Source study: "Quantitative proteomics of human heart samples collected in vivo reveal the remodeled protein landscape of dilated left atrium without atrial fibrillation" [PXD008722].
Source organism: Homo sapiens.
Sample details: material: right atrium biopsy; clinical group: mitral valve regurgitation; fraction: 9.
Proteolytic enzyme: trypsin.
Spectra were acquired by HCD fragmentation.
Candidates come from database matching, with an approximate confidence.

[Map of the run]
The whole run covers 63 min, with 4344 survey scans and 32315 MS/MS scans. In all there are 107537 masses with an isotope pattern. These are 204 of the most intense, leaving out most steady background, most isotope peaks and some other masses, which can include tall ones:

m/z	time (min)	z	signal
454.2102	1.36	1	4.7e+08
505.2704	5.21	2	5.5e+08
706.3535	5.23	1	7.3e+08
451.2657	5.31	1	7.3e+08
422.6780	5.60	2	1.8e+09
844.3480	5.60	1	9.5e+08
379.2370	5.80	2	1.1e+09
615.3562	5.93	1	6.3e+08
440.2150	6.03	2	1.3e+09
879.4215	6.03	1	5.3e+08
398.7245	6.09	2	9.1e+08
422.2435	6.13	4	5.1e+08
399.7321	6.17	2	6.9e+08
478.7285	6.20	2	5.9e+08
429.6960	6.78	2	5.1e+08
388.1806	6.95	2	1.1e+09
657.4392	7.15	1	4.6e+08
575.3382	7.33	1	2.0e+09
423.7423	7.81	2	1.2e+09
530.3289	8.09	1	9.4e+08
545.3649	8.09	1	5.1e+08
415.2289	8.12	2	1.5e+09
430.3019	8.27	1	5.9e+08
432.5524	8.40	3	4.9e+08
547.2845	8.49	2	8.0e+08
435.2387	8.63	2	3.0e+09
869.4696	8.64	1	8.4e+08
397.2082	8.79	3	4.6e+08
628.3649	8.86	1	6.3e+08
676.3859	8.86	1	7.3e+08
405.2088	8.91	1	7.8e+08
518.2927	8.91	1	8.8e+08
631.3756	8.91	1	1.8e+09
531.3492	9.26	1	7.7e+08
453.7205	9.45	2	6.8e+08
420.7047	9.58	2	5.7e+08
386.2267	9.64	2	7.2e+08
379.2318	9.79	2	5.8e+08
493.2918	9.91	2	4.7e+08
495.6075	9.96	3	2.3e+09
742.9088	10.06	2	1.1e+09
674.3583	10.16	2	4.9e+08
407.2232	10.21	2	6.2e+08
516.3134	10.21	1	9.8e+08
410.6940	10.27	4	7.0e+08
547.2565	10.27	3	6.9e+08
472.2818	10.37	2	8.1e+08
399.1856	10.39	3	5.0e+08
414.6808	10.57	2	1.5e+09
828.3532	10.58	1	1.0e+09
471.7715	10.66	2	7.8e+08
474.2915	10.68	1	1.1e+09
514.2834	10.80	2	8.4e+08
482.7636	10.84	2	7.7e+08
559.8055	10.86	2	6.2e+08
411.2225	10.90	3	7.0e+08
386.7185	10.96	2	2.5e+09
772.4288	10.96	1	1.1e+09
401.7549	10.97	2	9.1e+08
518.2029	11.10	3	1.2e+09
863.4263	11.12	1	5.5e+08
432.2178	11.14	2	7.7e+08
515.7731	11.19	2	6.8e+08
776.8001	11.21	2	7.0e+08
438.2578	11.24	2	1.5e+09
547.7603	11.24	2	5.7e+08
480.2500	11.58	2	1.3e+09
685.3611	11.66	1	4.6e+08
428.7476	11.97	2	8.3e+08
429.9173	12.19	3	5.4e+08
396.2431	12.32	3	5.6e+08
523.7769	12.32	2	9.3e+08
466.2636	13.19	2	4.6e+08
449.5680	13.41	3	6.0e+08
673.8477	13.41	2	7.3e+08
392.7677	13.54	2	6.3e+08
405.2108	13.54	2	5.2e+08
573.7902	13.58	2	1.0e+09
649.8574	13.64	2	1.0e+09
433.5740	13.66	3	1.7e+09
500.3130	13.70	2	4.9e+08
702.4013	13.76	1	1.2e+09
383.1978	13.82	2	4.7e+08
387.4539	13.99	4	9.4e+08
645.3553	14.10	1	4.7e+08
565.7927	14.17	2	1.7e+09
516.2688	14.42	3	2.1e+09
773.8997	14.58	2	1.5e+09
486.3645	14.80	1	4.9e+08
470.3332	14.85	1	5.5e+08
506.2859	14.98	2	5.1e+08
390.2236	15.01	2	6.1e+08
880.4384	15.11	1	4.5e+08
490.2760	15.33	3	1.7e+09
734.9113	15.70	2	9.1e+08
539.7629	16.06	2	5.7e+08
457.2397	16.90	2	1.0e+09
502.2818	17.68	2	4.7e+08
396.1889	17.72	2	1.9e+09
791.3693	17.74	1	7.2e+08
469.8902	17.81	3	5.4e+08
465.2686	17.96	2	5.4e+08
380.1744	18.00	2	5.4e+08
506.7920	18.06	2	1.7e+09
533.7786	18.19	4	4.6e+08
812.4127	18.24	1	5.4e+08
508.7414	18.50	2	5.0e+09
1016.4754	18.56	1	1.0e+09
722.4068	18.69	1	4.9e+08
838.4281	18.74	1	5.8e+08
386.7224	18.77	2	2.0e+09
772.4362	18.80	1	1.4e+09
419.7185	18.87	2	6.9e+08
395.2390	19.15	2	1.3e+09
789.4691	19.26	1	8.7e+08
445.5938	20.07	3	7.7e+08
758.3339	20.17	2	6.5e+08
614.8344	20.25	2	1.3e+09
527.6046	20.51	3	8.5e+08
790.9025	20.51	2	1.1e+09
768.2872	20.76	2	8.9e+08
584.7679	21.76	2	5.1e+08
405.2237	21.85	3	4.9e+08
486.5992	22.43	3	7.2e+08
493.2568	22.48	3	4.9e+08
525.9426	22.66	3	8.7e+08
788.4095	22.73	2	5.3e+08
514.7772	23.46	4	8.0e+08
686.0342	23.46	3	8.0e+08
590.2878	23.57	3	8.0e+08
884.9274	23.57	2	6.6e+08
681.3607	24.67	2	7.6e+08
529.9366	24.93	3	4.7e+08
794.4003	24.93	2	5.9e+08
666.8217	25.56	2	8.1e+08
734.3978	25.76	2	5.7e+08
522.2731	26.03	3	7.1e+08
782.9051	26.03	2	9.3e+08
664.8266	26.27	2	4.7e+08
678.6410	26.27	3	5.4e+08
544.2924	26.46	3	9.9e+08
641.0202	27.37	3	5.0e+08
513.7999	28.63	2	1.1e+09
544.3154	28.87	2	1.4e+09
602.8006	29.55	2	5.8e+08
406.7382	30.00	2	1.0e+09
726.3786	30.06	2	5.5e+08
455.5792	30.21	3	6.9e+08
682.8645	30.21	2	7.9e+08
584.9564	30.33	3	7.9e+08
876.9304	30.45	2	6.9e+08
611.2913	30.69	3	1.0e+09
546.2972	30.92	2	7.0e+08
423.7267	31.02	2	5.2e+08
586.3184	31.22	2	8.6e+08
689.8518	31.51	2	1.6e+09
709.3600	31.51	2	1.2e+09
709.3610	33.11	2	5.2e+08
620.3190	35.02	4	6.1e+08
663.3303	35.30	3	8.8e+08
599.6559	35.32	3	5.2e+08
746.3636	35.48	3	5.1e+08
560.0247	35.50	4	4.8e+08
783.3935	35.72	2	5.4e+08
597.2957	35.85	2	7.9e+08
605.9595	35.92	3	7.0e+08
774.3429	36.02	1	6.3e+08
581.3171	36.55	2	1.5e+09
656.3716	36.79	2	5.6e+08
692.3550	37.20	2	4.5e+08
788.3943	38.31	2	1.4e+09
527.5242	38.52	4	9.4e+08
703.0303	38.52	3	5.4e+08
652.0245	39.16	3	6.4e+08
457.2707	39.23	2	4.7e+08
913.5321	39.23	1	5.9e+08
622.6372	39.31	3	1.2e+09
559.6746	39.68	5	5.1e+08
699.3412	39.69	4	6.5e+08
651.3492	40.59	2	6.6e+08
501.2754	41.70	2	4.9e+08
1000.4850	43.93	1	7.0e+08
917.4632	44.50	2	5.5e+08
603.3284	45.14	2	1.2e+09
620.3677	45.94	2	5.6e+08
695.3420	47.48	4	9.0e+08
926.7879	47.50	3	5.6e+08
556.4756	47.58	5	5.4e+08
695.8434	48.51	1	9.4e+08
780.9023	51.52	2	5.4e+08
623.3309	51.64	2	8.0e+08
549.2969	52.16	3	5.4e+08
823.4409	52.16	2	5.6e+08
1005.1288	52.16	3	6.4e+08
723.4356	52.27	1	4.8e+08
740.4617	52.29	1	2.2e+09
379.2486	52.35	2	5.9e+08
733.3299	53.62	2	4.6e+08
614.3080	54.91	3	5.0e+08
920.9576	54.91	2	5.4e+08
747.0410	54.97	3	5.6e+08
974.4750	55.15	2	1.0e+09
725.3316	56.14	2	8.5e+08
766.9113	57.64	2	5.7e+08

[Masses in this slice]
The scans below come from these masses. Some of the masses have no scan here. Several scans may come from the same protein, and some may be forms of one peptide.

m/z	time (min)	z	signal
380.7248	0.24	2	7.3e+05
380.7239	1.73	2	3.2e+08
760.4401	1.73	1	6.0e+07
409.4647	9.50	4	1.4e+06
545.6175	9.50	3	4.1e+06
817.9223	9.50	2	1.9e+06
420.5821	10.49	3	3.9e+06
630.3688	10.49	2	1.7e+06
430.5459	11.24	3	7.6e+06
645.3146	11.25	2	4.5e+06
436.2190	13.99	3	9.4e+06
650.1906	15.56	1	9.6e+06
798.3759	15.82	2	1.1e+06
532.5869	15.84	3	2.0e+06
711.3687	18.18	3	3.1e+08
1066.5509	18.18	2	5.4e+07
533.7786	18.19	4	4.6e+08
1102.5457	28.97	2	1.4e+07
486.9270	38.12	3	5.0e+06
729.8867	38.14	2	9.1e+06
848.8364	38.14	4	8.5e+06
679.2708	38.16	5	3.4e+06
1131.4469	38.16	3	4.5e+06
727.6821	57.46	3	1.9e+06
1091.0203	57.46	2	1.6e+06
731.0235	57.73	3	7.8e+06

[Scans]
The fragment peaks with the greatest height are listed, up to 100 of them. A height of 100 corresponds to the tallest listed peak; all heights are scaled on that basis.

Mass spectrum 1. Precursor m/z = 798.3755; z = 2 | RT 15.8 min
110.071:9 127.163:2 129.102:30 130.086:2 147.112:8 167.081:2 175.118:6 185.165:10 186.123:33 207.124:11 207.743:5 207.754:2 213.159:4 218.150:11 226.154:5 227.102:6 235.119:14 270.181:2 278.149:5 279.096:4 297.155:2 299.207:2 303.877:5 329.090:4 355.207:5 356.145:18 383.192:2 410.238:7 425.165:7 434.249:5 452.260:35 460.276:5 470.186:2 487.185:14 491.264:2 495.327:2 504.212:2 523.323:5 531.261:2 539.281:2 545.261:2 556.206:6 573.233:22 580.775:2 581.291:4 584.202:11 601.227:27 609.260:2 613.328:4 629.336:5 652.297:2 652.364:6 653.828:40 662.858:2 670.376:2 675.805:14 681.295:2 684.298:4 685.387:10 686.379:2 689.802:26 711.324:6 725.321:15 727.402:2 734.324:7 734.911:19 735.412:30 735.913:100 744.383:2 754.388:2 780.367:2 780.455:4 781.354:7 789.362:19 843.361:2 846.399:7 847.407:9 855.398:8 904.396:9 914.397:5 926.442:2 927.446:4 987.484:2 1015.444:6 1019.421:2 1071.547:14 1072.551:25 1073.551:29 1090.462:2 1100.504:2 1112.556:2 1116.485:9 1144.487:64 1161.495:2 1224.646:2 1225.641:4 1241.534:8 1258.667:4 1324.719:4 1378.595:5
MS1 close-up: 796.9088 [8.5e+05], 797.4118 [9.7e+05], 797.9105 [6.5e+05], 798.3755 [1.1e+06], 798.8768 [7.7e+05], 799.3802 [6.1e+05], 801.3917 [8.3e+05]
Proposed sequence: SSN(+0.98)YRAYATEPHAK (near certain)
From: Troponin I, cardiac muscle (TNNI3, P19429)
Interpreted peaks:
| m/z | ion |
|---|---|
| 147.112 | y1 |
| 218.150 | y2 |
| 355.207 | y3 |
| 452.260 | y4 |
| 987.484 | y9 |
| 653.828 | y11²⁺ |
| 609.260 | b5 |
| 843.361 | b7 |
| 914.397 | b8 |
| 1015.444 | b9 |
| 1144.487 | b10 |
| 1241.534 | b11 |
| 1378.595 | b12 |
| 689.802 | b12²⁺ |
| 725.321 | b13²⁺ |
| 129.102 | y1-H2O |
| 130.086 | y1-NH3 |
| 434.249 | y4-H2O |
| 681.295 | b12-NH3²⁺ |
| 1116.485 | a10 |
| 789.362 | precursor-H2O²⁺ |
| 110.071 | H immonium |

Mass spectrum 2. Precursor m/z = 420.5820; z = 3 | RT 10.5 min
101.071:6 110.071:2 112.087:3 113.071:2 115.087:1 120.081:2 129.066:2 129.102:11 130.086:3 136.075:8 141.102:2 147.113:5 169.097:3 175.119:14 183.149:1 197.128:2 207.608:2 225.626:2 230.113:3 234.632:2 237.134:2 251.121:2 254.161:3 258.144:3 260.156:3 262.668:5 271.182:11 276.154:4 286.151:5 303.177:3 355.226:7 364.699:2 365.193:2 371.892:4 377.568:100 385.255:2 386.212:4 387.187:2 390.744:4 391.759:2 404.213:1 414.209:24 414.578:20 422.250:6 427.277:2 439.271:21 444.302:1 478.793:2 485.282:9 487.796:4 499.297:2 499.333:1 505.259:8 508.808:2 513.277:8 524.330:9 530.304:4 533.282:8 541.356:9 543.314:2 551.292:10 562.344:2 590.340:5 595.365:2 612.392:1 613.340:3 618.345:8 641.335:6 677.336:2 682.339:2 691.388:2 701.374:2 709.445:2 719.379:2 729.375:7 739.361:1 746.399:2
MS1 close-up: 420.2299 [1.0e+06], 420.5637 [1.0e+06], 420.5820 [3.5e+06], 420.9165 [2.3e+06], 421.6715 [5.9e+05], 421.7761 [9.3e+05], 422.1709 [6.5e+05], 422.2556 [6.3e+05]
Proposed sequence: EPRPAPAPIRR (near certain)
From: Troponin I, cardiac muscle (TNNI3, P19429)
Interpreted peaks:
| m/z | ion |
|---|---|
| 175.119 | y1 |
| 444.302 | y3 |
| 541.356 | y4 |
| 271.182 | y4²⁺ |
| 612.392 | y5 |
| 709.445 | y6 |
| 355.226 | y6²⁺ |
| 390.744 | y7²⁺ |
| 439.271 | y8²⁺ |
| 377.568 | y10³⁺ |
| 551.292 | b5 |
| 719.379 | b7 |
| 543.314 | b10²⁺ |
| 427.277 | y3-NH3 |
| 524.330 | y4-NH3 |
| 262.668 | y4-NH3²⁺ |
| 595.365 | y5-NH3 |
| 508.808 | y9-NH3²⁺ |
| 365.193 | b3-H2O |
| 533.282 | b5-H2O |
| 701.374 | b7-H2O |
| 691.388 | a7 |
| 414.578 | precursor-H2O³⁺ |
| 422.250 | internal-PRPA |
| 590.340 | internal-PRPAPA |
| 112.087 | R-NH3 immonium |

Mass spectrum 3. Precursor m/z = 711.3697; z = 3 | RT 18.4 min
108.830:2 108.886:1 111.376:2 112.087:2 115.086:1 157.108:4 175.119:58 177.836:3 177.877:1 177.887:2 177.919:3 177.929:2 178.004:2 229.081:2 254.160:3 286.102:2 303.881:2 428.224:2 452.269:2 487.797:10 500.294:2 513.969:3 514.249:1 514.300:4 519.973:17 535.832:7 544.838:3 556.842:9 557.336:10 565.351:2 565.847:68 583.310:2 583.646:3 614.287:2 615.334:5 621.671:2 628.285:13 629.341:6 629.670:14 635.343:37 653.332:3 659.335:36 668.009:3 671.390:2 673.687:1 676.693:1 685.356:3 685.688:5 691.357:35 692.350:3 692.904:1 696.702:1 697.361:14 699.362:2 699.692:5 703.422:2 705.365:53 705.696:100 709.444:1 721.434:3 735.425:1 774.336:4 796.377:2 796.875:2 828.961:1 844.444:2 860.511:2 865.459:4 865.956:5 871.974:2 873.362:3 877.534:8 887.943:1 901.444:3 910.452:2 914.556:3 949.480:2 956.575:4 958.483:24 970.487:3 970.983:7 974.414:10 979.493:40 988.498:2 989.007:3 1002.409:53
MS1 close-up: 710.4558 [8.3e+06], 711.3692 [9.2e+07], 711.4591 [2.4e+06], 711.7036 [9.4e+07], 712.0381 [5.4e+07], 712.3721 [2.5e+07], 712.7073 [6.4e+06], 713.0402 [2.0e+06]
Against scan 2, this peptide measures about 872.36 Da heavier. Shared peaks include that scan's y1 and y6. Moved by the same mass, divided by the ion's charge: that scan's b10²⁺ to 979.493 (b19²⁺ here).
Proposed sequence: (+42.01)-ADGSSDAAREPRPAPAPIRR (very likely)
From: Troponin I, cardiac muscle (TNNI3, P19429)
Interpreted peaks:
| m/z | ion |
|---|---|
| 175.119 | y1 |
| 709.444 | y6 |
| 877.534 | y8 |
| 565.847 | y10²⁺ |
| 635.343 | y18³⁺ |
| 673.687 | y19³⁺ |
| 229.081 | b2 |
| 286.102 | b3 |
| 873.362 | b9 |
| 1002.409 | b10 |
| 628.285 | b12²⁺ |
| 796.377 | b16²⁺ |
| 901.444 | b18²⁺ |
| 979.493 | b19²⁺ |
| 157.108 | y1-H2O |
| 860.511 | y8-NH3 |
| 557.336 | y10-NH3²⁺ |
| 735.425 | y13-NH3²⁺ |
| 871.974 | y16-NH3²⁺ |
| 970.487 | b19-H2O²⁺ |
| 970.983 | b19-NH3²⁺ |
| 974.414 | a10 |
| 705.365 | precursor-H2O³⁺ |
| 705.696 | precursor-NH3³⁺ |
| 254.160 | internal-PR |
| 428.224 | internal-AARE |
| 112.087 | R-NH3 immonium |
| 796.875 | b16²⁺ M+1 |

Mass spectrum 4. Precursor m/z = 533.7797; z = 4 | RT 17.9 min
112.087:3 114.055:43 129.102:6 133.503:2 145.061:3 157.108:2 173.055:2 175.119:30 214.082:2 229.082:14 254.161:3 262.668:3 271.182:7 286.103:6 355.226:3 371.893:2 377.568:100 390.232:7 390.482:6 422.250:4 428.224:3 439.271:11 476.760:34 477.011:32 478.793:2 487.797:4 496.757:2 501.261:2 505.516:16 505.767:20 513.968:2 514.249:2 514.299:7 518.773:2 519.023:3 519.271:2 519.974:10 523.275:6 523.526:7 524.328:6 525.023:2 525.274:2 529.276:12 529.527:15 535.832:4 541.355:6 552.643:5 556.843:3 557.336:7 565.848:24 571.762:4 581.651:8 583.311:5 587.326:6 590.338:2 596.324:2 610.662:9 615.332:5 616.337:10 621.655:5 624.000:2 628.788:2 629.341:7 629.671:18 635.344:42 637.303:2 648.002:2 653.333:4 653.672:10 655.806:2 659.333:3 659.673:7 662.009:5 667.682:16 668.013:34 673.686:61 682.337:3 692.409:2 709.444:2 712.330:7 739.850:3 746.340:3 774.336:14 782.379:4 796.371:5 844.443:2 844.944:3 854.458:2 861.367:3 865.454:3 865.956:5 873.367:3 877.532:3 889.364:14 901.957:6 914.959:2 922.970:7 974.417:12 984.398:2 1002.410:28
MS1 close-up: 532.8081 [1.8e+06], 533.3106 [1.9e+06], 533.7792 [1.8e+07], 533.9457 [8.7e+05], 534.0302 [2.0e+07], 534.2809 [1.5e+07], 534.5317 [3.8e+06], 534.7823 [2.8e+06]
Same neutral mass as scan 3, in a different charge state. Shared peaks include that scan's b10, b16²⁺, y1, y6, y8, y10²⁺, y18³⁺ and y19³⁺.
Proposed sequence: (+42.01)-ADGSSDAAREPRPAPAPIRR (near certain)
From: Troponin I, cardiac muscle (TNNI3, P19429)
Interpreted peaks:
| m/z | ion |
|---|---|
| 175.119 | y1 |
| 541.355 | y4 |
| 271.182 | y4²⁺ |
| 709.444 | y6 |
| 355.226 | y6²⁺ |
| 877.532 | y8 |
| 439.271 | y8²⁺ |
| 565.848 | y10²⁺ |
| 377.568 | y10³⁺ |
| 519.974 | y14³⁺ |
| 587.326 | y16³⁺ |
| 616.337 | y17³⁺ |
| 635.344 | y18³⁺ |
| 476.760 | y18⁴⁺ |
| 673.686 | y19³⁺ |
| 505.516 | y19⁴⁺ |
| 114.055 | b1 |
| 229.082 | b2 |
| 286.103 | b3 |
| 873.367 | b9 |
| 1002.410 | b10 |
| 712.330 | b14²⁺ |
| 796.371 | b16²⁺ |
| 653.333 | b19³⁺ |
| 157.108 | y1-H2O |
| 524.328 | y4-NH3 |
| 262.668 | y4-NH3²⁺ |
| 557.336 | y10-NH3²⁺ |
| 984.398 | b10-H2O |
| 974.417 | a10 |
| 529.276 | precursor-H2O⁴⁺ |
| 529.527 | precursor-NH3⁴⁺ |
| 145.061 | internal-GS |
| 173.055 | internal-DG |
| 254.161 | internal-PR |
| 422.250 | internal-PRPA |
| 428.224 | internal-AARE |
| 590.338 | internal-PRPAPA |
| 112.087 | R-NH3 immonium |
| 477.011 | y18⁴⁺ M+1 |
| 505.767 | y19⁴⁺ M+1 |
| 653.672 | b19³⁺ M+1 |

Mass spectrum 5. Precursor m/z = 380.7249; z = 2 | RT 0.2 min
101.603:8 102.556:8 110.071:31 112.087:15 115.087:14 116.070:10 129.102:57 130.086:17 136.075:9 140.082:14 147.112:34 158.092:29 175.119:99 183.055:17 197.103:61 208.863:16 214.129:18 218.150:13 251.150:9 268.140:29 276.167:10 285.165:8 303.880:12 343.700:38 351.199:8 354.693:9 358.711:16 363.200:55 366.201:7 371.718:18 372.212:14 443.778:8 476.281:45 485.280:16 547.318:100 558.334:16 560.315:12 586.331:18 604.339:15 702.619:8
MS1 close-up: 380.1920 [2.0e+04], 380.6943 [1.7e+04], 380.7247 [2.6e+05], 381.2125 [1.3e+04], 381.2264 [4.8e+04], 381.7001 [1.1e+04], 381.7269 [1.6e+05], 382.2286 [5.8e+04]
Proposed sequence: GRALSTR (near certain)
From: Troponin I, cardiac muscle (TNNI3, P19429)
Interpreted peaks:
| m/z | ion |
|---|---|
| 175.119 | y1 |
| 276.167 | y2 |
| 363.200 | y3 |
| 476.281 | y4 |
| 547.318 | y5 |
| 214.129 | b2 |
| 285.165 | b3 |
| 485.280 | b5 |
| 586.331 | b6 |
| 158.092 | y1-NH3 |
| 343.700 | y6-NH3²⁺ |
| 197.103 | b2-NH3 |
| 268.140 | b3-NH3 |
| 558.334 | a6 |
| 371.718 | precursor-H2O²⁺ |
| 372.212 | precursor-NH3²⁺ |
| 112.087 | R-NH3 immonium |

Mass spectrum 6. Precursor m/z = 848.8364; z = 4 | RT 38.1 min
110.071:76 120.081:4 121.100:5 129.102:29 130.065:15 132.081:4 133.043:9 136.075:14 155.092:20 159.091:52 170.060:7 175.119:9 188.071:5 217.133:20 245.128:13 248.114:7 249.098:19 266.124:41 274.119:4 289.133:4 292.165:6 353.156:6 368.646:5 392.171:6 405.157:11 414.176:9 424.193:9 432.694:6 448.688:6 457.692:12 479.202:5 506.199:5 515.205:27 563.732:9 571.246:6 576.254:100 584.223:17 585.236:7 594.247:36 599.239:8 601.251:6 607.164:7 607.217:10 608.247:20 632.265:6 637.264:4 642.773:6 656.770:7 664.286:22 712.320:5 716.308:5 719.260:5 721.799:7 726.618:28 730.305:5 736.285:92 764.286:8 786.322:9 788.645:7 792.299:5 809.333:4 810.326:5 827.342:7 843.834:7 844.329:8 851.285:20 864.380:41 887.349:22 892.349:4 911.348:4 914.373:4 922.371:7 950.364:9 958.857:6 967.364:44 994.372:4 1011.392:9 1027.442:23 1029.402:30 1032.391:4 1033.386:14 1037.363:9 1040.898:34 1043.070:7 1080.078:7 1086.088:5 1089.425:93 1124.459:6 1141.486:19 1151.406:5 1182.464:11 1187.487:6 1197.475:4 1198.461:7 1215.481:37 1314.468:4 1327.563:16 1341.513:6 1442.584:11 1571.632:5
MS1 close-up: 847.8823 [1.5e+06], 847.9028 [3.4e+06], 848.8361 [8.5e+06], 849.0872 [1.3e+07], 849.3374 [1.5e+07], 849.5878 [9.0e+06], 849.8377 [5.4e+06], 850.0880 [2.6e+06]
Proposed sequence: HQSAC(+57.02)KDSDWPFC(+57.02)SDEDWNYKC(+57.02)PSGC(+57.02)R (near certain)
From: Fibrinogen alpha chain (FGA, P02671)
Interpreted peaks:
| m/z | ion |
|---|---|
| 175.119 | y1 |
| 392.171 | y3 |
| 479.202 | y4 |
| 576.254 | y5 |
| 736.285 | y6 |
| 368.646 | y6²⁺ |
| 864.380 | y7 |
| 432.694 | y7²⁺ |
| 1027.442 | y8 |
| 1141.486 | y9 |
| 571.246 | y9²⁺ |
| 1327.563 | y10 |
| 664.286 | y10²⁺ |
| 1442.584 | y11 |
| 721.799 | y11²⁺ |
| 1571.632 | y12 |
| 786.322 | y12²⁺ |
| 843.834 | y13²⁺ |
| 887.349 | y14²⁺ |
| 967.364 | y15²⁺ |
| 1040.898 | y16²⁺ |
| 1089.425 | y17²⁺ |
| 726.618 | y17³⁺ |
| 1182.464 | y18²⁺ |
| 788.645 | y18³⁺ |
| 1043.070 | y25³⁺ |
| 266.124 | b2 |
| 353.156 | b3 |
| 424.193 | b4 |
| 584.223 | b5 |
| 712.320 | b6 |
| 827.342 | b7 |
| 414.176 | b7²⁺ |
| 914.373 | b8 |
| 457.692 | b8²⁺ |
| 1029.402 | b9 |
| 515.205 | b9²⁺ |
| 1215.481 | b10 |
| 608.247 | b10²⁺ |
| 656.770 | b11²⁺ |
| 730.305 | b12²⁺ |
| 810.326 | b13²⁺ |
| 911.348 | b15²⁺ |
| 1033.386 | b17²⁺ |
| 719.260 | y6-NH3 |
| 1124.459 | y9-NH3 |
| 958.857 | y15-NH3²⁺ |
| 1032.391 | y16-NH3²⁺ |
| 248.114 | b2-H2O |
| 249.098 | b2-NH3 |
| 809.333 | b7-H2O |
| 448.688 | b8-H2O²⁺ |
| 1011.392 | b9-H2O |
| 506.199 | b9-H2O²⁺ |
| 1197.475 | b10-H2O |
| 1198.461 | b10-NH3 |
| 599.239 | b10-H2O²⁺ |
| 1187.487 | a10 |
| 844.329 | precursor-H2O⁴⁺ |
| 217.133 | internal-PF-CO |
| 245.128 | internal-PF |
| 289.133 | internal-C(+57.02)K |
| 292.165 | internal-YK |
| 405.157 | internal-PFC(+57.02) |
| 607.217 | internal-PFC(+57.02)SD |
| 110.071 | H immonium |
| 120.081 | F immonium |
| 133.043 | C(cam) immonium |
| 136.075 | Y immonium |
| 159.091 | W immonium |

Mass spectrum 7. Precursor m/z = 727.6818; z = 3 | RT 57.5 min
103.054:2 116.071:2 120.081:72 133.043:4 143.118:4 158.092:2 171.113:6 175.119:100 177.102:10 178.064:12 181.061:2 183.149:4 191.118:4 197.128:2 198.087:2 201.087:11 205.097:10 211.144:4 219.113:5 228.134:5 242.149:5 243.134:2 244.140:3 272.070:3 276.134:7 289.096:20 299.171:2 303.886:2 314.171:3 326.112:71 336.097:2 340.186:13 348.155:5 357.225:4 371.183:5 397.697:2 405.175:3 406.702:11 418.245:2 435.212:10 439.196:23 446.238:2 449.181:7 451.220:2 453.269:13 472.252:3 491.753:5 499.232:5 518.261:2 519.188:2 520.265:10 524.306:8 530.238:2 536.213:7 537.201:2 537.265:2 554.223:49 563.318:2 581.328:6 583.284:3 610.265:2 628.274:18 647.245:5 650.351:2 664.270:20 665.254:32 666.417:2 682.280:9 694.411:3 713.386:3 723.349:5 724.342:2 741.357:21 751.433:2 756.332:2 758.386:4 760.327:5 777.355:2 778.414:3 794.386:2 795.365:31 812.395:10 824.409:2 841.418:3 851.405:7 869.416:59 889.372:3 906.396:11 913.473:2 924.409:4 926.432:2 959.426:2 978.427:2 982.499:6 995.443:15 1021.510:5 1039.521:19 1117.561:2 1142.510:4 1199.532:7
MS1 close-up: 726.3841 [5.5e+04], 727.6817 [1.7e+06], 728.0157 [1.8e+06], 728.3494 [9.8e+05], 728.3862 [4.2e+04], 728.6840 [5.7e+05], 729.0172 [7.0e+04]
Proposed sequence: C(+57.02)QPLELAGLGFAELQDLC(+47.98)R (very likely)
From: Troponin I, cardiac muscle (TNNI3, P19429)
Interpreted peaks:
| m/z | ion |
|---|---|
| 175.119 | y1 |
| 326.112 | y2 |
| 439.196 | y3 |
| 554.223 | y4 |
| 682.280 | y5 |
| 795.365 | y6 |
| 924.409 | y7 |
| 995.443 | y8 |
| 1142.510 | y9 |
| 1199.532 | y10 |
| 289.096 | b2 |
| 499.232 | b4 |
| 628.274 | b5 |
| 741.357 | b6 |
| 812.395 | b7 |
| 869.416 | b8 |
| 982.499 | b9 |
| 1039.521 | b10 |
| 158.092 | y1-NH3 |
| 536.213 | y4-H2O |
| 537.201 | y4-NH3 |
| 664.270 | y5-H2O |
| 665.254 | y5-NH3 |
| 777.355 | y6-H2O |
| 906.396 | y7-H2O |
| 272.070 | b2-NH3 |
| 610.265 | b5-H2O |
| 723.349 | b6-H2O |
| 794.386 | b7-H2O |
| 851.405 | b8-H2O |
| 1021.510 | b10-H2O |
| 133.043 | a1 |
| 841.418 | a8 |
| 143.118 | internal-GL-CO |
| 171.113 | internal-GL |
| 177.102 | internal-GF-CO |
| 183.149 | internal-PL-CO |
| 191.118 | internal-FA-CO |
| 201.087 | internal-AE |
| 205.097 | internal-GF |
| 211.144 | internal-PL |
| 219.113 | internal-FA |
| 228.134 | internal-GLG |
| 242.149 | internal-LQ |
| 243.134 | internal-LE |
| 276.134 | internal-GFA |
| 299.171 | internal-AGLG |
| 314.171 | internal-ELA |
| 340.186 | internal-PLE |
| 348.155 | internal-FAE |
| 405.175 | internal-GFAE |
| 453.269 | internal-PLEL |
| 524.306 | internal-PLELA |
| 581.328 | internal-PLELAG |
| 120.081 | F immonium |

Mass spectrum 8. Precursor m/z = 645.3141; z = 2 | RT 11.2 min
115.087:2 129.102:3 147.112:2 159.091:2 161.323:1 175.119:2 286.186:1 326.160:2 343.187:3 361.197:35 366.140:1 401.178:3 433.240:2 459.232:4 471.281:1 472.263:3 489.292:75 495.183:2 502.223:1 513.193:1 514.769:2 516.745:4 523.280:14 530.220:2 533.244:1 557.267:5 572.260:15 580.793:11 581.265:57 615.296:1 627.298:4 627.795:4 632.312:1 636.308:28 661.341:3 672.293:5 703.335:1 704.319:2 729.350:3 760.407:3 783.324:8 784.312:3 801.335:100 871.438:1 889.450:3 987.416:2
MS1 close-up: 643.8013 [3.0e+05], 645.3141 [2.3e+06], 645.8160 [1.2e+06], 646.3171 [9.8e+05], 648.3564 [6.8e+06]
Proposed sequence: EN(+0.98)REVGDWRK (near certain)
From: Troponin I, cardiac muscle (TNNI3, P19429)
Interpreted peaks:
| m/z | ion |
|---|---|
| 147.112 | y1 |
| 489.292 | y3 |
| 661.341 | y5 |
| 760.407 | y6 |
| 889.450 | y7 |
| 523.280 | y8²⁺ |
| 580.793 | y9²⁺ |
| 401.178 | b3 |
| 530.220 | b4 |
| 801.335 | b7 |
| 987.416 | b8 |
| 572.260 | b9²⁺ |
| 129.102 | y1-H2O |
| 286.186 | y2-NH3 |
| 471.281 | y3-H2O |
| 472.263 | y3-NH3 |
| 871.438 | y7-H2O |
| 514.769 | y8-NH3²⁺ |
| 513.193 | b4-NH3 |
| 783.324 | b7-H2O |
| 784.312 | b7-NH3 |
| 502.223 | a4 |
| 636.308 | precursor-H2O²⁺ |
| 343.187 | internal-WR |
| 159.091 | W immonium |

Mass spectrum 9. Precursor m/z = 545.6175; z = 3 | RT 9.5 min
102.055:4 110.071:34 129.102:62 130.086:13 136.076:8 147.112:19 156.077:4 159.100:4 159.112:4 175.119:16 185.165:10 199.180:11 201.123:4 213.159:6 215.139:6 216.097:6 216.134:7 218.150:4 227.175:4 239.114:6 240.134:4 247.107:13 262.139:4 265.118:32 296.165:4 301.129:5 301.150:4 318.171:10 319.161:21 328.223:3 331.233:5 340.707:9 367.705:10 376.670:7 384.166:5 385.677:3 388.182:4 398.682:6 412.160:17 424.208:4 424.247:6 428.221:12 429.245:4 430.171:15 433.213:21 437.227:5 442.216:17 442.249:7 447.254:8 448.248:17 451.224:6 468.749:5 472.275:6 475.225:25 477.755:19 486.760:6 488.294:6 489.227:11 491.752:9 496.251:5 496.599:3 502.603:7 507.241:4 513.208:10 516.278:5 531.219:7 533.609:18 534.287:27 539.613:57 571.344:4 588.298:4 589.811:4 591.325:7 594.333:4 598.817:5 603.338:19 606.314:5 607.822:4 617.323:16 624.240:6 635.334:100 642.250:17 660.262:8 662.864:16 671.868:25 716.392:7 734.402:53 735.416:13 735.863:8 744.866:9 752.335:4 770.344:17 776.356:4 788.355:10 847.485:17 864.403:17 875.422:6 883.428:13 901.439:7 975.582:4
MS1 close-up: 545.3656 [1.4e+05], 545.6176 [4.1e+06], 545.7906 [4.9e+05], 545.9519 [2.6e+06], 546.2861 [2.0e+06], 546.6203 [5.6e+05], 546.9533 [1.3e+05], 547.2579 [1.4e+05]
Proposed sequence: EYHTEKLVTSKGDK (near certain)
From: Fibrinogen alpha chain (FGA, P02671)
Interpreted peaks:
| m/z | ion |
|---|---|
| 147.112 | y1 |
| 262.139 | y2 |
| 319.161 | y3 |
| 447.254 | y4 |
| 534.287 | y5 |
| 635.334 | y6 |
| 318.171 | y6²⁺ |
| 734.402 | y7 |
| 367.705 | y7²⁺ |
| 847.485 | y8 |
| 424.247 | y8²⁺ |
| 975.582 | y9 |
| 488.294 | y9²⁺ |
| 603.338 | y11²⁺ |
| 671.868 | y12²⁺ |
| 448.248 | y12³⁺ |
| 502.603 | y13³⁺ |
| 430.171 | b3 |
| 531.219 | b4 |
| 660.262 | b5 |
| 788.355 | b6 |
| 901.439 | b7 |
| 451.224 | b7²⁺ |
| 744.866 | b13²⁺ |
| 129.102 | y1-H2O |
| 130.086 | y1-NH3 |
| 301.150 | y3-H2O |
| 429.245 | y4-H2O |
| 516.278 | y5-H2O |
| 617.323 | y6-H2O |
| 716.392 | y7-H2O |
| 594.333 | y11-H2O²⁺ |
| 662.864 | y12-H2O²⁺ |
| 412.160 | b3-H2O |
| 513.208 | b4-H2O |
| 642.250 | b5-H2O |
| 770.344 | b6-H2O |
| 385.677 | b6-H2O²⁺ |
| 883.428 | b7-H2O |
| 442.216 | b7-H2O²⁺ |
| 491.752 | b8-H2O²⁺ |
| 735.863 | b13-H2O²⁺ |
| 102.055 | a1 |
| 265.118 | a2 |
| 539.613 | precursor-H2O³⁺ |
| 185.165 | internal-LV-CO |
| 201.123 | internal-VT |
| 213.159 | internal-LV |
| 216.134 | internal-SK |
| 239.114 | internal-HT |
| 301.129 | internal-YH |
| 388.182 | internal-SKGD |
| 472.275 | internal-TEKL |
| 496.251 | internal-HTEK |
| 110.071 | H immonium |
| 136.076 | Y immonium |

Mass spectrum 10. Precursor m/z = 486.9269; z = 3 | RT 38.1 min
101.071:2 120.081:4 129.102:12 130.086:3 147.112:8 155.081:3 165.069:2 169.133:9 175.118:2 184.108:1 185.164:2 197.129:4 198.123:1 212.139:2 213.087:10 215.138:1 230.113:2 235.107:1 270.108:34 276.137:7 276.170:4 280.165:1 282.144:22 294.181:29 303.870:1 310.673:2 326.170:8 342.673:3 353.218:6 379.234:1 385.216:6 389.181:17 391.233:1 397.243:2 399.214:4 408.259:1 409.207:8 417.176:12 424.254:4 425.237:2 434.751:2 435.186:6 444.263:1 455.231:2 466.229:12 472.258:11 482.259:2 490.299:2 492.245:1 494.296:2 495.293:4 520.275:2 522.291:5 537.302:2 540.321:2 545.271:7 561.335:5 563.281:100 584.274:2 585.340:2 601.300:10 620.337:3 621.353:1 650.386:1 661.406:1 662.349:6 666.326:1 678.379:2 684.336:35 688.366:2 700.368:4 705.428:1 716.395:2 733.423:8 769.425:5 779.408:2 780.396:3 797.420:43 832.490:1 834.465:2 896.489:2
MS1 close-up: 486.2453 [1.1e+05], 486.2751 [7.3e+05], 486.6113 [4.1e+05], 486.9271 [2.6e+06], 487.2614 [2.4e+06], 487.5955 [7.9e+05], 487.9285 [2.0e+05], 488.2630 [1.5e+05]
Proposed sequence: M(+15.99)KPVPDLVPGN(+0.98)FK (near certain)
From: Fibrinogen alpha chain (FGA, P02671)
Interpreted peaks:
| m/z | ion |
|---|---|
| 147.112 | y1 |
| 294.181 | y2 |
| 409.207 | y3 |
| 466.229 | y4 |
| 563.281 | y5 |
| 282.144 | y5²⁺ |
| 662.349 | y6 |
| 276.137 | b2 |
| 472.258 | b4 |
| 684.336 | b6 |
| 342.673 | b6²⁺ |
| 797.420 | b7 |
| 399.214 | b7²⁺ |
| 896.489 | b8 |
| 129.102 | y1-H2O |
| 130.086 | y1-NH3 |
| 276.170 | y2-H2O |
| 212.139 | b2-CH4SO |
| 408.259 | b4-CH4SO |
| 455.231 | b4-NH3 |
| 620.337 | b6-CH4SO |
| 666.326 | b6-H2O |
| 733.423 | b7-CH4SO |
| 779.408 | b7-H2O |
| 780.396 | b7-NH3 |
| 832.490 | b8-CH4SO |
| 444.263 | a4 |
| 769.425 | a7 |
| 155.081 | internal-PG |
| 169.133 | internal-PV-CO |
| 197.129 | internal-PV |
| 213.087 | internal-PD |
| 270.108 | internal-PGN(+0.98) |
| 326.170 | internal-PDL |
| 417.176 | internal-PGN(+0.98)F |
| 425.237 | internal-VPDL |
| 522.291 | internal-PVPDL |
| 120.081 | F immonium |

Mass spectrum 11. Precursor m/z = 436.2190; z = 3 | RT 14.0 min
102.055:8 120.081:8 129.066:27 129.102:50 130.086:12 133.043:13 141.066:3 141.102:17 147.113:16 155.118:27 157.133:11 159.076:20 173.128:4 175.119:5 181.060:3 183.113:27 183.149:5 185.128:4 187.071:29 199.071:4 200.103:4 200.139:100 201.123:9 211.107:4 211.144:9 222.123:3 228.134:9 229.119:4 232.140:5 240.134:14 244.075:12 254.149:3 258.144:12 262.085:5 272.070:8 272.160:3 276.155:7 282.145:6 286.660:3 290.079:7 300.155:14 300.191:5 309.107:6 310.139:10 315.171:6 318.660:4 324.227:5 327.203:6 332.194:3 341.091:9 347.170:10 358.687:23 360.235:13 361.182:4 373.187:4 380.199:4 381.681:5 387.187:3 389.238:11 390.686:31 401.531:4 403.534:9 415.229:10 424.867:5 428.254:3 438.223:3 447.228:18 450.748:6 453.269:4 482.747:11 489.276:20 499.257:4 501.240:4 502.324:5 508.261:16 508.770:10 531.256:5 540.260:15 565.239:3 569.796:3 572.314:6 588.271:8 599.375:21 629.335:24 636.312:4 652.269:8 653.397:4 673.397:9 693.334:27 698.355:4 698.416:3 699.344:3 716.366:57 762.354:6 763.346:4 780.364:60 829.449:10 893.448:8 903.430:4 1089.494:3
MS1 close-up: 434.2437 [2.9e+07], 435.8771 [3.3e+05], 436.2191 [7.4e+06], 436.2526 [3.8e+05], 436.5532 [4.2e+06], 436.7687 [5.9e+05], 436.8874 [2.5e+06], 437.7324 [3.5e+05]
Proposed sequence: NIDALSGM(+15.99)EGRK (near certain)
From: Troponin I, cardiac muscle (TNNI3, P19429)
Interpreted peaks:
| m/z | ion |
|---|---|
| 147.113 | y1 |
| 360.235 | y3 |
| 489.276 | y4 |
| 636.312 | y5 |
| 318.660 | y5²⁺ |
| 693.334 | y6 |
| 347.170 | y6²⁺ |
| 780.364 | y7 |
| 390.686 | y7²⁺ |
| 893.448 | y8 |
| 447.228 | y8²⁺ |
| 482.747 | y9²⁺ |
| 540.260 | y10²⁺ |
| 228.134 | b2 |
| 129.102 | y1-H2O |
| 130.086 | y1-NH3 |
| 572.314 | y5-CH4SO |
| 286.660 | y5-CH4SO²⁺ |
| 629.335 | y6-CH4SO |
| 315.171 | y6-CH4SO²⁺ |
| 716.366 | y7-CH4SO |
| 762.354 | y7-H2O |
| 763.346 | y7-NH3 |
| 358.687 | y7-CH4SO²⁺ |
| 381.681 | y7-H2O²⁺ |
| 829.449 | y8-CH4SO |
| 415.229 | y8-CH4SO²⁺ |
| 438.223 | y8-H2O²⁺ |
| 450.748 | y9-CH4SO²⁺ |
| 508.261 | y10-CH4SO²⁺ |
| 531.256 | y10-H2O²⁺ |
| 211.107 | b2-NH3 |
| 200.139 | a2 |
| 240.134 | internal-LSG-H2O |
| 254.149 | internal-ALS-H2O |
| 258.144 | internal-LSG |
| 272.160 | internal-ALS |
| 300.155 | internal-IDA |
| 387.187 | internal-DALS |
| 102.055 | E immonium |

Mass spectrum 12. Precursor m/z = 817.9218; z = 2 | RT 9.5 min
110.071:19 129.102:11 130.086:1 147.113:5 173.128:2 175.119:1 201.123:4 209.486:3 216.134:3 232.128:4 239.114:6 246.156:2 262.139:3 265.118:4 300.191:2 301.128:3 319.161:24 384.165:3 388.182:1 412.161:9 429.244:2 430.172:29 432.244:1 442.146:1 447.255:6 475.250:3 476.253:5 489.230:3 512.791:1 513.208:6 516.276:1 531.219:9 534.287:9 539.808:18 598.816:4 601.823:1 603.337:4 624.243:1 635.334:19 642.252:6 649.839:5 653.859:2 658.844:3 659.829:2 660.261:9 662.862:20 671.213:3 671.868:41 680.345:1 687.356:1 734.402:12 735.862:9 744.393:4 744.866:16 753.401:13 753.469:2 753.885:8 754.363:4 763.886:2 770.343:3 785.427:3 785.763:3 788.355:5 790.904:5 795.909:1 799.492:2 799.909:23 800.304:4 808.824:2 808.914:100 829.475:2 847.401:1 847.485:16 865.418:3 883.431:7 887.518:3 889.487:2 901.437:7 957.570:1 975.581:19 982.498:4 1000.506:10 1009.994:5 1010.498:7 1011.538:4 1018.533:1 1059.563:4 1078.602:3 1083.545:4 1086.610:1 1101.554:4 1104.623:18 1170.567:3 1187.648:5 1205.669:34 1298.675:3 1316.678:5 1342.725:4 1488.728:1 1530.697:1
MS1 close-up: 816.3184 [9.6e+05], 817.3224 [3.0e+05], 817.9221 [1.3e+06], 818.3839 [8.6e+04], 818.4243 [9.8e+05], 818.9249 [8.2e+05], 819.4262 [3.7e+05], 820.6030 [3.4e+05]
The same neutral mass as scan 9, in a different charge state and at about the same time. Shared peaks include scan 9's y4, y5, y6, y7, y8, y9, y11²⁺ and y12²⁺.
Proposed sequence: EYHTEKLVTSKGDK (near certain)
From: Fibrinogen alpha chain (FGA, P02671)
Interpreted peaks:
| m/z | ion |
|---|---|
| 147.113 | y1 |
| 262.139 | y2 |
| 319.161 | y3 |
| 447.255 | y4 |
| 534.287 | y5 |
| 635.334 | y6 |
| 734.402 | y7 |
| 847.485 | y8 |
| 975.581 | y9 |
| 1104.623 | y10 |
| 1205.669 | y11 |
| 603.337 | y11²⁺ |
| 1342.725 | y12 |
| 671.868 | y12²⁺ |
| 753.401 | y13²⁺ |
| 430.172 | b3 |
| 531.219 | b4 |
| 660.261 | b5 |
| 788.355 | b6 |
| 901.437 | b7 |
| 1000.506 | b8 |
| 1101.554 | b9 |
| 1316.678 | b11 |
| 658.844 | b11²⁺ |
| 687.356 | b12²⁺ |
| 1488.728 | b13 |
| 744.866 | b13²⁺ |
| 129.102 | y1-H2O |
| 130.086 | y1-NH3 |
| 429.244 | y4-H2O |
| 516.276 | y5-H2O |
| 829.475 | y8-H2O |
| 957.570 | y9-H2O |
| 1086.610 | y10-H2O |
| 662.862 | y12-H2O²⁺ |
| 744.393 | y13-H2O²⁺ |
| 412.161 | b3-H2O |
| 513.208 | b4-H2O |
| 642.252 | b5-H2O |
| 770.343 | b6-H2O |
| 883.431 | b7-H2O |
| 982.498 | b8-H2O |
| 1083.545 | b9-H2O |
| 1170.567 | b10-H2O |
| 1298.675 | b11-H2O |
| 649.839 | b11-H2O²⁺ |
| 735.862 | b13-H2O²⁺ |
| 265.118 | a2 |
| 808.914 | precursor-H2O²⁺ |
| 173.128 | internal-VT-CO |
| 201.123 | internal-VT |
| 216.134 | internal-SK |
| 239.114 | internal-HT |
| 301.128 | internal-YH |
| 388.182 | internal-SKGD |
| 110.071 | H immonium |

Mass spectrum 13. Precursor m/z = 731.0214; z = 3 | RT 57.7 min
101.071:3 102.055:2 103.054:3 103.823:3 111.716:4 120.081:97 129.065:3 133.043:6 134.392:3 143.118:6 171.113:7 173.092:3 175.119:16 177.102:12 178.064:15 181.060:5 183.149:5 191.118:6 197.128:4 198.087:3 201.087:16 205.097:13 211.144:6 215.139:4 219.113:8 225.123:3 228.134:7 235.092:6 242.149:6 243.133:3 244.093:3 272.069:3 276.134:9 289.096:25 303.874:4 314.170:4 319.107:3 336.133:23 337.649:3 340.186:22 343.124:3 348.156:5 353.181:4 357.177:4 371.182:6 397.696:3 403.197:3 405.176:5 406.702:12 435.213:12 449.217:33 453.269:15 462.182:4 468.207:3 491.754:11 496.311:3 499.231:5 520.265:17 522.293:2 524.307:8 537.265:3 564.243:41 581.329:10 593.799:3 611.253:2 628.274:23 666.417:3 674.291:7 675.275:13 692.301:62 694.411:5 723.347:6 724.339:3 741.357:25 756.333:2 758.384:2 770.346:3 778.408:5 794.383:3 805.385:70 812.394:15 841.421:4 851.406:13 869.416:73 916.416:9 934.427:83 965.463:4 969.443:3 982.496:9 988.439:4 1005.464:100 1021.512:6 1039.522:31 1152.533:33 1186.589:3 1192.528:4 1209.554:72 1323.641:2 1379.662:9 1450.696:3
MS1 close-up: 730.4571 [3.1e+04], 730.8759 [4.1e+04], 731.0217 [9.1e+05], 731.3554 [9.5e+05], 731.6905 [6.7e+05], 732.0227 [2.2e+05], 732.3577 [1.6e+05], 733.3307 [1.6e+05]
Proposed sequence: unknown

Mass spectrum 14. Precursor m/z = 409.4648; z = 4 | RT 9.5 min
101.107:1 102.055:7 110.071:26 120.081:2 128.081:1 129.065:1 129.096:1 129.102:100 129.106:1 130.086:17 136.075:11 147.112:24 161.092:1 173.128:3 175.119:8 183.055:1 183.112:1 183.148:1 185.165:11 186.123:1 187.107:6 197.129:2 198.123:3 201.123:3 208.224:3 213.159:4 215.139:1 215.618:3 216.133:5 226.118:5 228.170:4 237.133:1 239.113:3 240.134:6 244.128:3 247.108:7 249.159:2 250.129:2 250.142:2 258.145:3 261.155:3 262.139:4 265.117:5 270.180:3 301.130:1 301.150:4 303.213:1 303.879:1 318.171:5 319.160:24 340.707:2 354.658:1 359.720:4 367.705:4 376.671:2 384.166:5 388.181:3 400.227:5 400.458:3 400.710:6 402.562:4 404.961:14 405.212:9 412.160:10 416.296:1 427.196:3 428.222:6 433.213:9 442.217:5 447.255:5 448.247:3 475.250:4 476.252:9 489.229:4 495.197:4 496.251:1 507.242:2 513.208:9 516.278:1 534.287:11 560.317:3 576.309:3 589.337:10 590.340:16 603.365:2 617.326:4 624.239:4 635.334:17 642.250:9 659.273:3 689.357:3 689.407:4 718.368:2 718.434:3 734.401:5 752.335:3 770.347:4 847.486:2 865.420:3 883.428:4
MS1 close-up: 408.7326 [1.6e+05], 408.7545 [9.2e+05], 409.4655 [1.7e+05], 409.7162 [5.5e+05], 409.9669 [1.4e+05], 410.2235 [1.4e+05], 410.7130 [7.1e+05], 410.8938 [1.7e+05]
Same neutral mass as scan 9, in a different charge state and at about the same time. The peaks in common include scan 9's y4, y5, y6, y6²⁺, y7, y7²⁺, y8 and y12³⁺.
Proposed sequence: EYHTEKLVTSKGDK (near certain)
From: Fibrinogen alpha chain (FGA, P02671)
Interpreted peaks:
| m/z | ion |
|---|---|
| 147.112 | y1 |
| 262.139 | y2 |
| 319.160 | y3 |
| 447.255 | y4 |
| 534.287 | y5 |
| 635.334 | y6 |
| 318.171 | y6²⁺ |
| 734.401 | y7 |
| 367.705 | y7²⁺ |
| 847.486 | y8 |
| 402.562 | y11³⁺ |
| 448.247 | y12³⁺ |
| 301.150 | b7³⁺ |
| 129.102 | y1-H2O |
| 130.086 | y1-NH3 |
| 244.128 | y2-H2O |
| 215.618 | y4-NH3²⁺ |
| 516.278 | y5-H2O |
| 617.326 | y6-H2O |
| 412.160 | b3-H2O |
| 513.208 | b4-H2O |
| 642.250 | b5-H2O |
| 770.347 | b6-H2O |
| 883.428 | b7-H2O |
| 442.217 | b7-H2O²⁺ |
| 102.055 | a1 |
| 265.117 | a2 |
| 404.961 | precursor-H2O⁴⁺ |
| 405.212 | precursor-NH3⁴⁺ |
| 173.128 | internal-VT-CO |
| 183.112 | internal-VT-H2O |
| 185.165 | internal-LV-CO |
| 186.123 | internal-KG |
| 198.123 | internal-SK-H2O |
| 201.123 | internal-VT |
| 213.159 | internal-LV |
| 216.133 | internal-SK |
| 239.113 | internal-HT |
| 240.134 | internal-EK-H2O |
| 258.145 | internal-EK |
| 301.130 | internal-YH |
| 388.181 | internal-SKGD |
| 496.251 | internal-HTEK |
| 101.107 | K immonium |
| 110.071 | H immonium |
| 136.075 | Y immonium |

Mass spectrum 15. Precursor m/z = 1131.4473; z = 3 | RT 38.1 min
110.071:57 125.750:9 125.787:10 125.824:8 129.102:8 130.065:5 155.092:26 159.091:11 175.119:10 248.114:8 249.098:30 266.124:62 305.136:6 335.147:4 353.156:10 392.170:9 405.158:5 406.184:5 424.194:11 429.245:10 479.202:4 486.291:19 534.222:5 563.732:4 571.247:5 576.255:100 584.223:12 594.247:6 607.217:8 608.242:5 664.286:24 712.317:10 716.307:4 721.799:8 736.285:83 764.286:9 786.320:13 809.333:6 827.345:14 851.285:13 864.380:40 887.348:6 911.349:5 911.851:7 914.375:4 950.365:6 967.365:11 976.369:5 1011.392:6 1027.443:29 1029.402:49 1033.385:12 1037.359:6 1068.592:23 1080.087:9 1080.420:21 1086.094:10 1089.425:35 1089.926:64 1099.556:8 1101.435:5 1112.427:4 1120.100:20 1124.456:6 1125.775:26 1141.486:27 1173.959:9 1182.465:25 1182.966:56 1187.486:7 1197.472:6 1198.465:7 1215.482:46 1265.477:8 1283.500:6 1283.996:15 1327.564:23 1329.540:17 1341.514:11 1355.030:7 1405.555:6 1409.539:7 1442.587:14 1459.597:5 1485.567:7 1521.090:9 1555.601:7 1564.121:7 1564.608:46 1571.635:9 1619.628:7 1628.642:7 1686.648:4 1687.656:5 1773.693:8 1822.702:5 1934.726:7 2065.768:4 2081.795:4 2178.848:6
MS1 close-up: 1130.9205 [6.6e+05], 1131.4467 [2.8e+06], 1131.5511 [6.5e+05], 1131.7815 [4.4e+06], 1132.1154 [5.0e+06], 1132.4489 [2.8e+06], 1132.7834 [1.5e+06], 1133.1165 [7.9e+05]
The same neutral mass as scan 6, at another charge and at about the same time. Recurring here: scan 6's y11, y11²⁺, y12, y12²⁺, y14²⁺, y15²⁺, y17²⁺ and y18²⁺.
Proposed sequence: HQSAC(+57.02)KDSDWPFC(+57.02)SDEDWNYKC(+57.02)PSGC(+57.02)R (near certain)
From: Fibrinogen alpha chain (FGA, P02671)
Interpreted peaks:
| m/z | ion |
|---|---|
| 175.119 | y1 |
| 335.147 | y2 |
| 392.170 | y3 |
| 479.202 | y4 |
| 576.255 | y5 |
| 736.285 | y6 |
| 864.380 | y7 |
| 1027.443 | y8 |
| 1141.486 | y9 |
| 571.247 | y9²⁺ |
| 1327.564 | y10 |
| 664.286 | y10²⁺ |
| 1442.587 | y11 |
| 721.799 | y11²⁺ |
| 1571.635 | y12 |
| 786.320 | y12²⁺ |
| 1686.648 | y13 |
| 1773.693 | y14 |
| 887.348 | y14²⁺ |
| 967.365 | y15²⁺ |
| 1089.425 | y17²⁺ |
| 1182.465 | y18²⁺ |
| 1283.500 | y20²⁺ |
| 266.124 | b2 |
| 353.156 | b3 |
| 424.194 | b4 |
| 584.223 | b5 |
| 712.317 | b6 |
| 827.345 | b7 |
| 914.375 | b8 |
| 1029.402 | b9 |
| 1215.482 | b10 |
| 608.242 | b10²⁺ |
| 1459.597 | b12 |
| 1619.628 | b13 |
| 911.349 | b15²⁺ |
| 2065.768 | b17 |
| 1033.385 | b17²⁺ |
| 1124.456 | y9-NH3 |
| 1080.420 | y17-H2O²⁺ |
| 1173.959 | y18-NH3²⁺ |
| 1555.601 | y25-NH3²⁺ |
| 248.114 | b2-H2O |
| 249.098 | b2-NH3 |
| 406.184 | b4-H2O |
| 809.333 | b7-H2O |
| 1011.392 | b9-H2O |
| 1197.472 | b10-H2O |
| 1198.465 | b10-NH3 |
| 1521.090 | b25-NH3²⁺ |
| 1187.486 | a10 |
| 1125.775 | precursor-NH3³⁺ |
| 405.158 | internal-PFC(+57.02) |
| 607.217 | internal-PFC(+57.02)SD |
| 110.071 | H immonium |
| 159.091 | W immonium |
| 911.851 | b15²⁺ M+1 |
| 1089.926 | y17²⁺ M+1 |
| 1182.966 | y18²⁺ M+1 |
| 1283.996 | y20²⁺ M+1 |
| 1687.656 | y13 M+1 |

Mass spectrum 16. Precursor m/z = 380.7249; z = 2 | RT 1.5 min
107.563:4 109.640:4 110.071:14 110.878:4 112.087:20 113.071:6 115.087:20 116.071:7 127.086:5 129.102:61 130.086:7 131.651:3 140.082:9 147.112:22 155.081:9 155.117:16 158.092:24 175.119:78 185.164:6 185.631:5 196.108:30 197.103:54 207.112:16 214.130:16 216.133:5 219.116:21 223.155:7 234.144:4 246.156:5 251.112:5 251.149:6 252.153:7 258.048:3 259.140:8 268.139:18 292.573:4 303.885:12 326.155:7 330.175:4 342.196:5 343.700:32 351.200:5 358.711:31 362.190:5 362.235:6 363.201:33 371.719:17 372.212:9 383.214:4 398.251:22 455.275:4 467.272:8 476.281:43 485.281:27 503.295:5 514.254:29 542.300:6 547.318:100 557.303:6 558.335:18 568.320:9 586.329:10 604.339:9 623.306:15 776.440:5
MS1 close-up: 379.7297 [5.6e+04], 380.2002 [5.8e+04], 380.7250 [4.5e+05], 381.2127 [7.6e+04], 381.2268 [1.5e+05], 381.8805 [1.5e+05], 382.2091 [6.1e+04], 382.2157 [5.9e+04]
The same precursor as scan 5. The peaks in common include scan 5's b2, b5, b6, y1, y3, y4 and y5.
Proposed sequence: GRALSTR (near certain)
From: Troponin I, cardiac muscle (TNNI3, P19429)
Interpreted peaks:
| m/z | ion |
|---|---|
| 175.119 | y1 |
| 363.201 | y3 |
| 476.281 | y4 |
| 547.318 | y5 |
| 214.130 | b2 |
| 398.251 | b4 |
| 485.281 | b5 |
| 586.329 | b6 |
| 158.092 | y1-NH3 |
| 259.140 | y2-NH3 |
| 343.700 | y6-NH3²⁺ |
| 197.103 | b2-NH3 |
| 268.139 | b3-NH3 |
| 467.272 | b5-H2O |
| 568.320 | b6-H2O |
| 558.335 | a6 |
| 371.719 | precursor-H2O²⁺ |
| 372.212 | precursor-NH3²⁺ |
| 112.087 | R-NH3 immonium |

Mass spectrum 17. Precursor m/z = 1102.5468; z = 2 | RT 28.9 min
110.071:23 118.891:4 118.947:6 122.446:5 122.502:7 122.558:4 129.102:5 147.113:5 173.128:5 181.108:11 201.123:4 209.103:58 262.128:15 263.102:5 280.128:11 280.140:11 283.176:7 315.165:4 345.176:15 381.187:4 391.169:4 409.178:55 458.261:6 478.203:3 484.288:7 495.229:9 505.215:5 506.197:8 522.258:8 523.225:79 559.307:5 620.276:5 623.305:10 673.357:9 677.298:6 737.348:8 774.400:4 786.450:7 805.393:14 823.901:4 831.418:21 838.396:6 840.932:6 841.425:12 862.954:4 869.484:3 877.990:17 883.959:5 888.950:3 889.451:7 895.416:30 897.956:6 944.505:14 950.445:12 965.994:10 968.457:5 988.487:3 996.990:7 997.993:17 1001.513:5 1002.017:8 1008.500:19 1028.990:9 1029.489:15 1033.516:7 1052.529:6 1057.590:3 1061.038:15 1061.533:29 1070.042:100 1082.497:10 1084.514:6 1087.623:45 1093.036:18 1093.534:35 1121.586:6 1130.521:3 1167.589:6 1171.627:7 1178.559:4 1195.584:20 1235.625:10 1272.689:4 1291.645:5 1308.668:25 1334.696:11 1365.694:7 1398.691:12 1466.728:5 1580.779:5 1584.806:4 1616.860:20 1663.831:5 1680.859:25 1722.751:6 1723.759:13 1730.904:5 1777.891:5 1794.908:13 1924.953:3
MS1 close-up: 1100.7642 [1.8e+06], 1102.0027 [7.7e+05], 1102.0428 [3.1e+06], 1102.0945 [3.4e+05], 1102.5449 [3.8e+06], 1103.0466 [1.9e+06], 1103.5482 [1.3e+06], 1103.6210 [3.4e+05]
Proposed sequence: unassigned

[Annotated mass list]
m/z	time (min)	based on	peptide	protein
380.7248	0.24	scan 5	GRALSTR	TNNI3
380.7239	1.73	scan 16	GRALSTR	TNNI3
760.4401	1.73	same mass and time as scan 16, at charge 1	GRALSTR	TNNI3
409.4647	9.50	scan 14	EYHTEKLVTSKGDK	FGA
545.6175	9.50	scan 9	EYHTEKLVTSKGDK	FGA
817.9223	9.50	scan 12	EYHTEKLVTSKGDK	FGA
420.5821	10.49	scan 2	EPRPAPAPIRR	TNNI3
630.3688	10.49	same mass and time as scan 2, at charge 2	EPRPAPAPIRR	TNNI3
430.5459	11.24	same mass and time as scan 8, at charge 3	EN(+0.98)REVGDWRK	TNNI3
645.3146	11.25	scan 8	EN(+0.98)REVGDWRK	TNNI3
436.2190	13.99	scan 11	NIDALSGM(+15.99)EGRK	TNNI3
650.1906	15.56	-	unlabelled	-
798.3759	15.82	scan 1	SSN(+0.98)YRAYATEPHAK	TNNI3
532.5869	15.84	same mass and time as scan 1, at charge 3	SSN(+0.98)YRAYATEPHAK	TNNI3
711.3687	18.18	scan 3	(+42.01)-ADGSSDAAREPRPAPAPIRR	TNNI3
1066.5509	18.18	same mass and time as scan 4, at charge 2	(+42.01)-ADGSSDAAREPRPAPAPIRR	TNNI3
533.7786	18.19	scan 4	(+42.01)-ADGSSDAAREPRPAPAPIRR	TNNI3
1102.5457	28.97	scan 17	unlabelled	-
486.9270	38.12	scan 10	M(+15.99)KPVPDLVPGN(+0.98)FK	FGA
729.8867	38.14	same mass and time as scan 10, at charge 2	M(+15.99)KPVPDLVPGN(+0.98)FK	FGA
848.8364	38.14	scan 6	HQSAC(+57.02)KDSDWPFC(+57.02)SDEDWNYKC(+57.02)PSGC(+57.02)R	FGA
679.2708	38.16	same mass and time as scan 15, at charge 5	HQSAC(+57.02)KDSDWPFC(+57.02)SDEDWNYKC(+57.02)PSGC(+57.02)R	FGA
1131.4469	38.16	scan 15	HQSAC(+57.02)KDSDWPFC(+57.02)SDEDWNYKC(+57.02)PSGC(+57.02)R	FGA
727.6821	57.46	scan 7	C(+57.02)QPLELAGLGFAELQDLC(+47.98)R	TNNI3
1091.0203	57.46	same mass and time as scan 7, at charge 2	C(+57.02)QPLELAGLGFAELQDLC(+47.98)R	TNNI3
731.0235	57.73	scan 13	unlabelled	-

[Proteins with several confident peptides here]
- Scans 1, 2, 3, 4, 5, 7, 8, 11 and 16: 7 peptides of Troponin I, cardiac muscle (TNNI3, P19429). These scans cover residues 2-21, 23-36, 73-98 and 184-205 of its 210 residues.
- Scans 6, 9, 10, 12, 14 and 15: 3 peptides of Fibrinogen alpha chain (FGA, P02671). These scans cover residues 43-69, 226-238 and 427-440 of its 866 residues.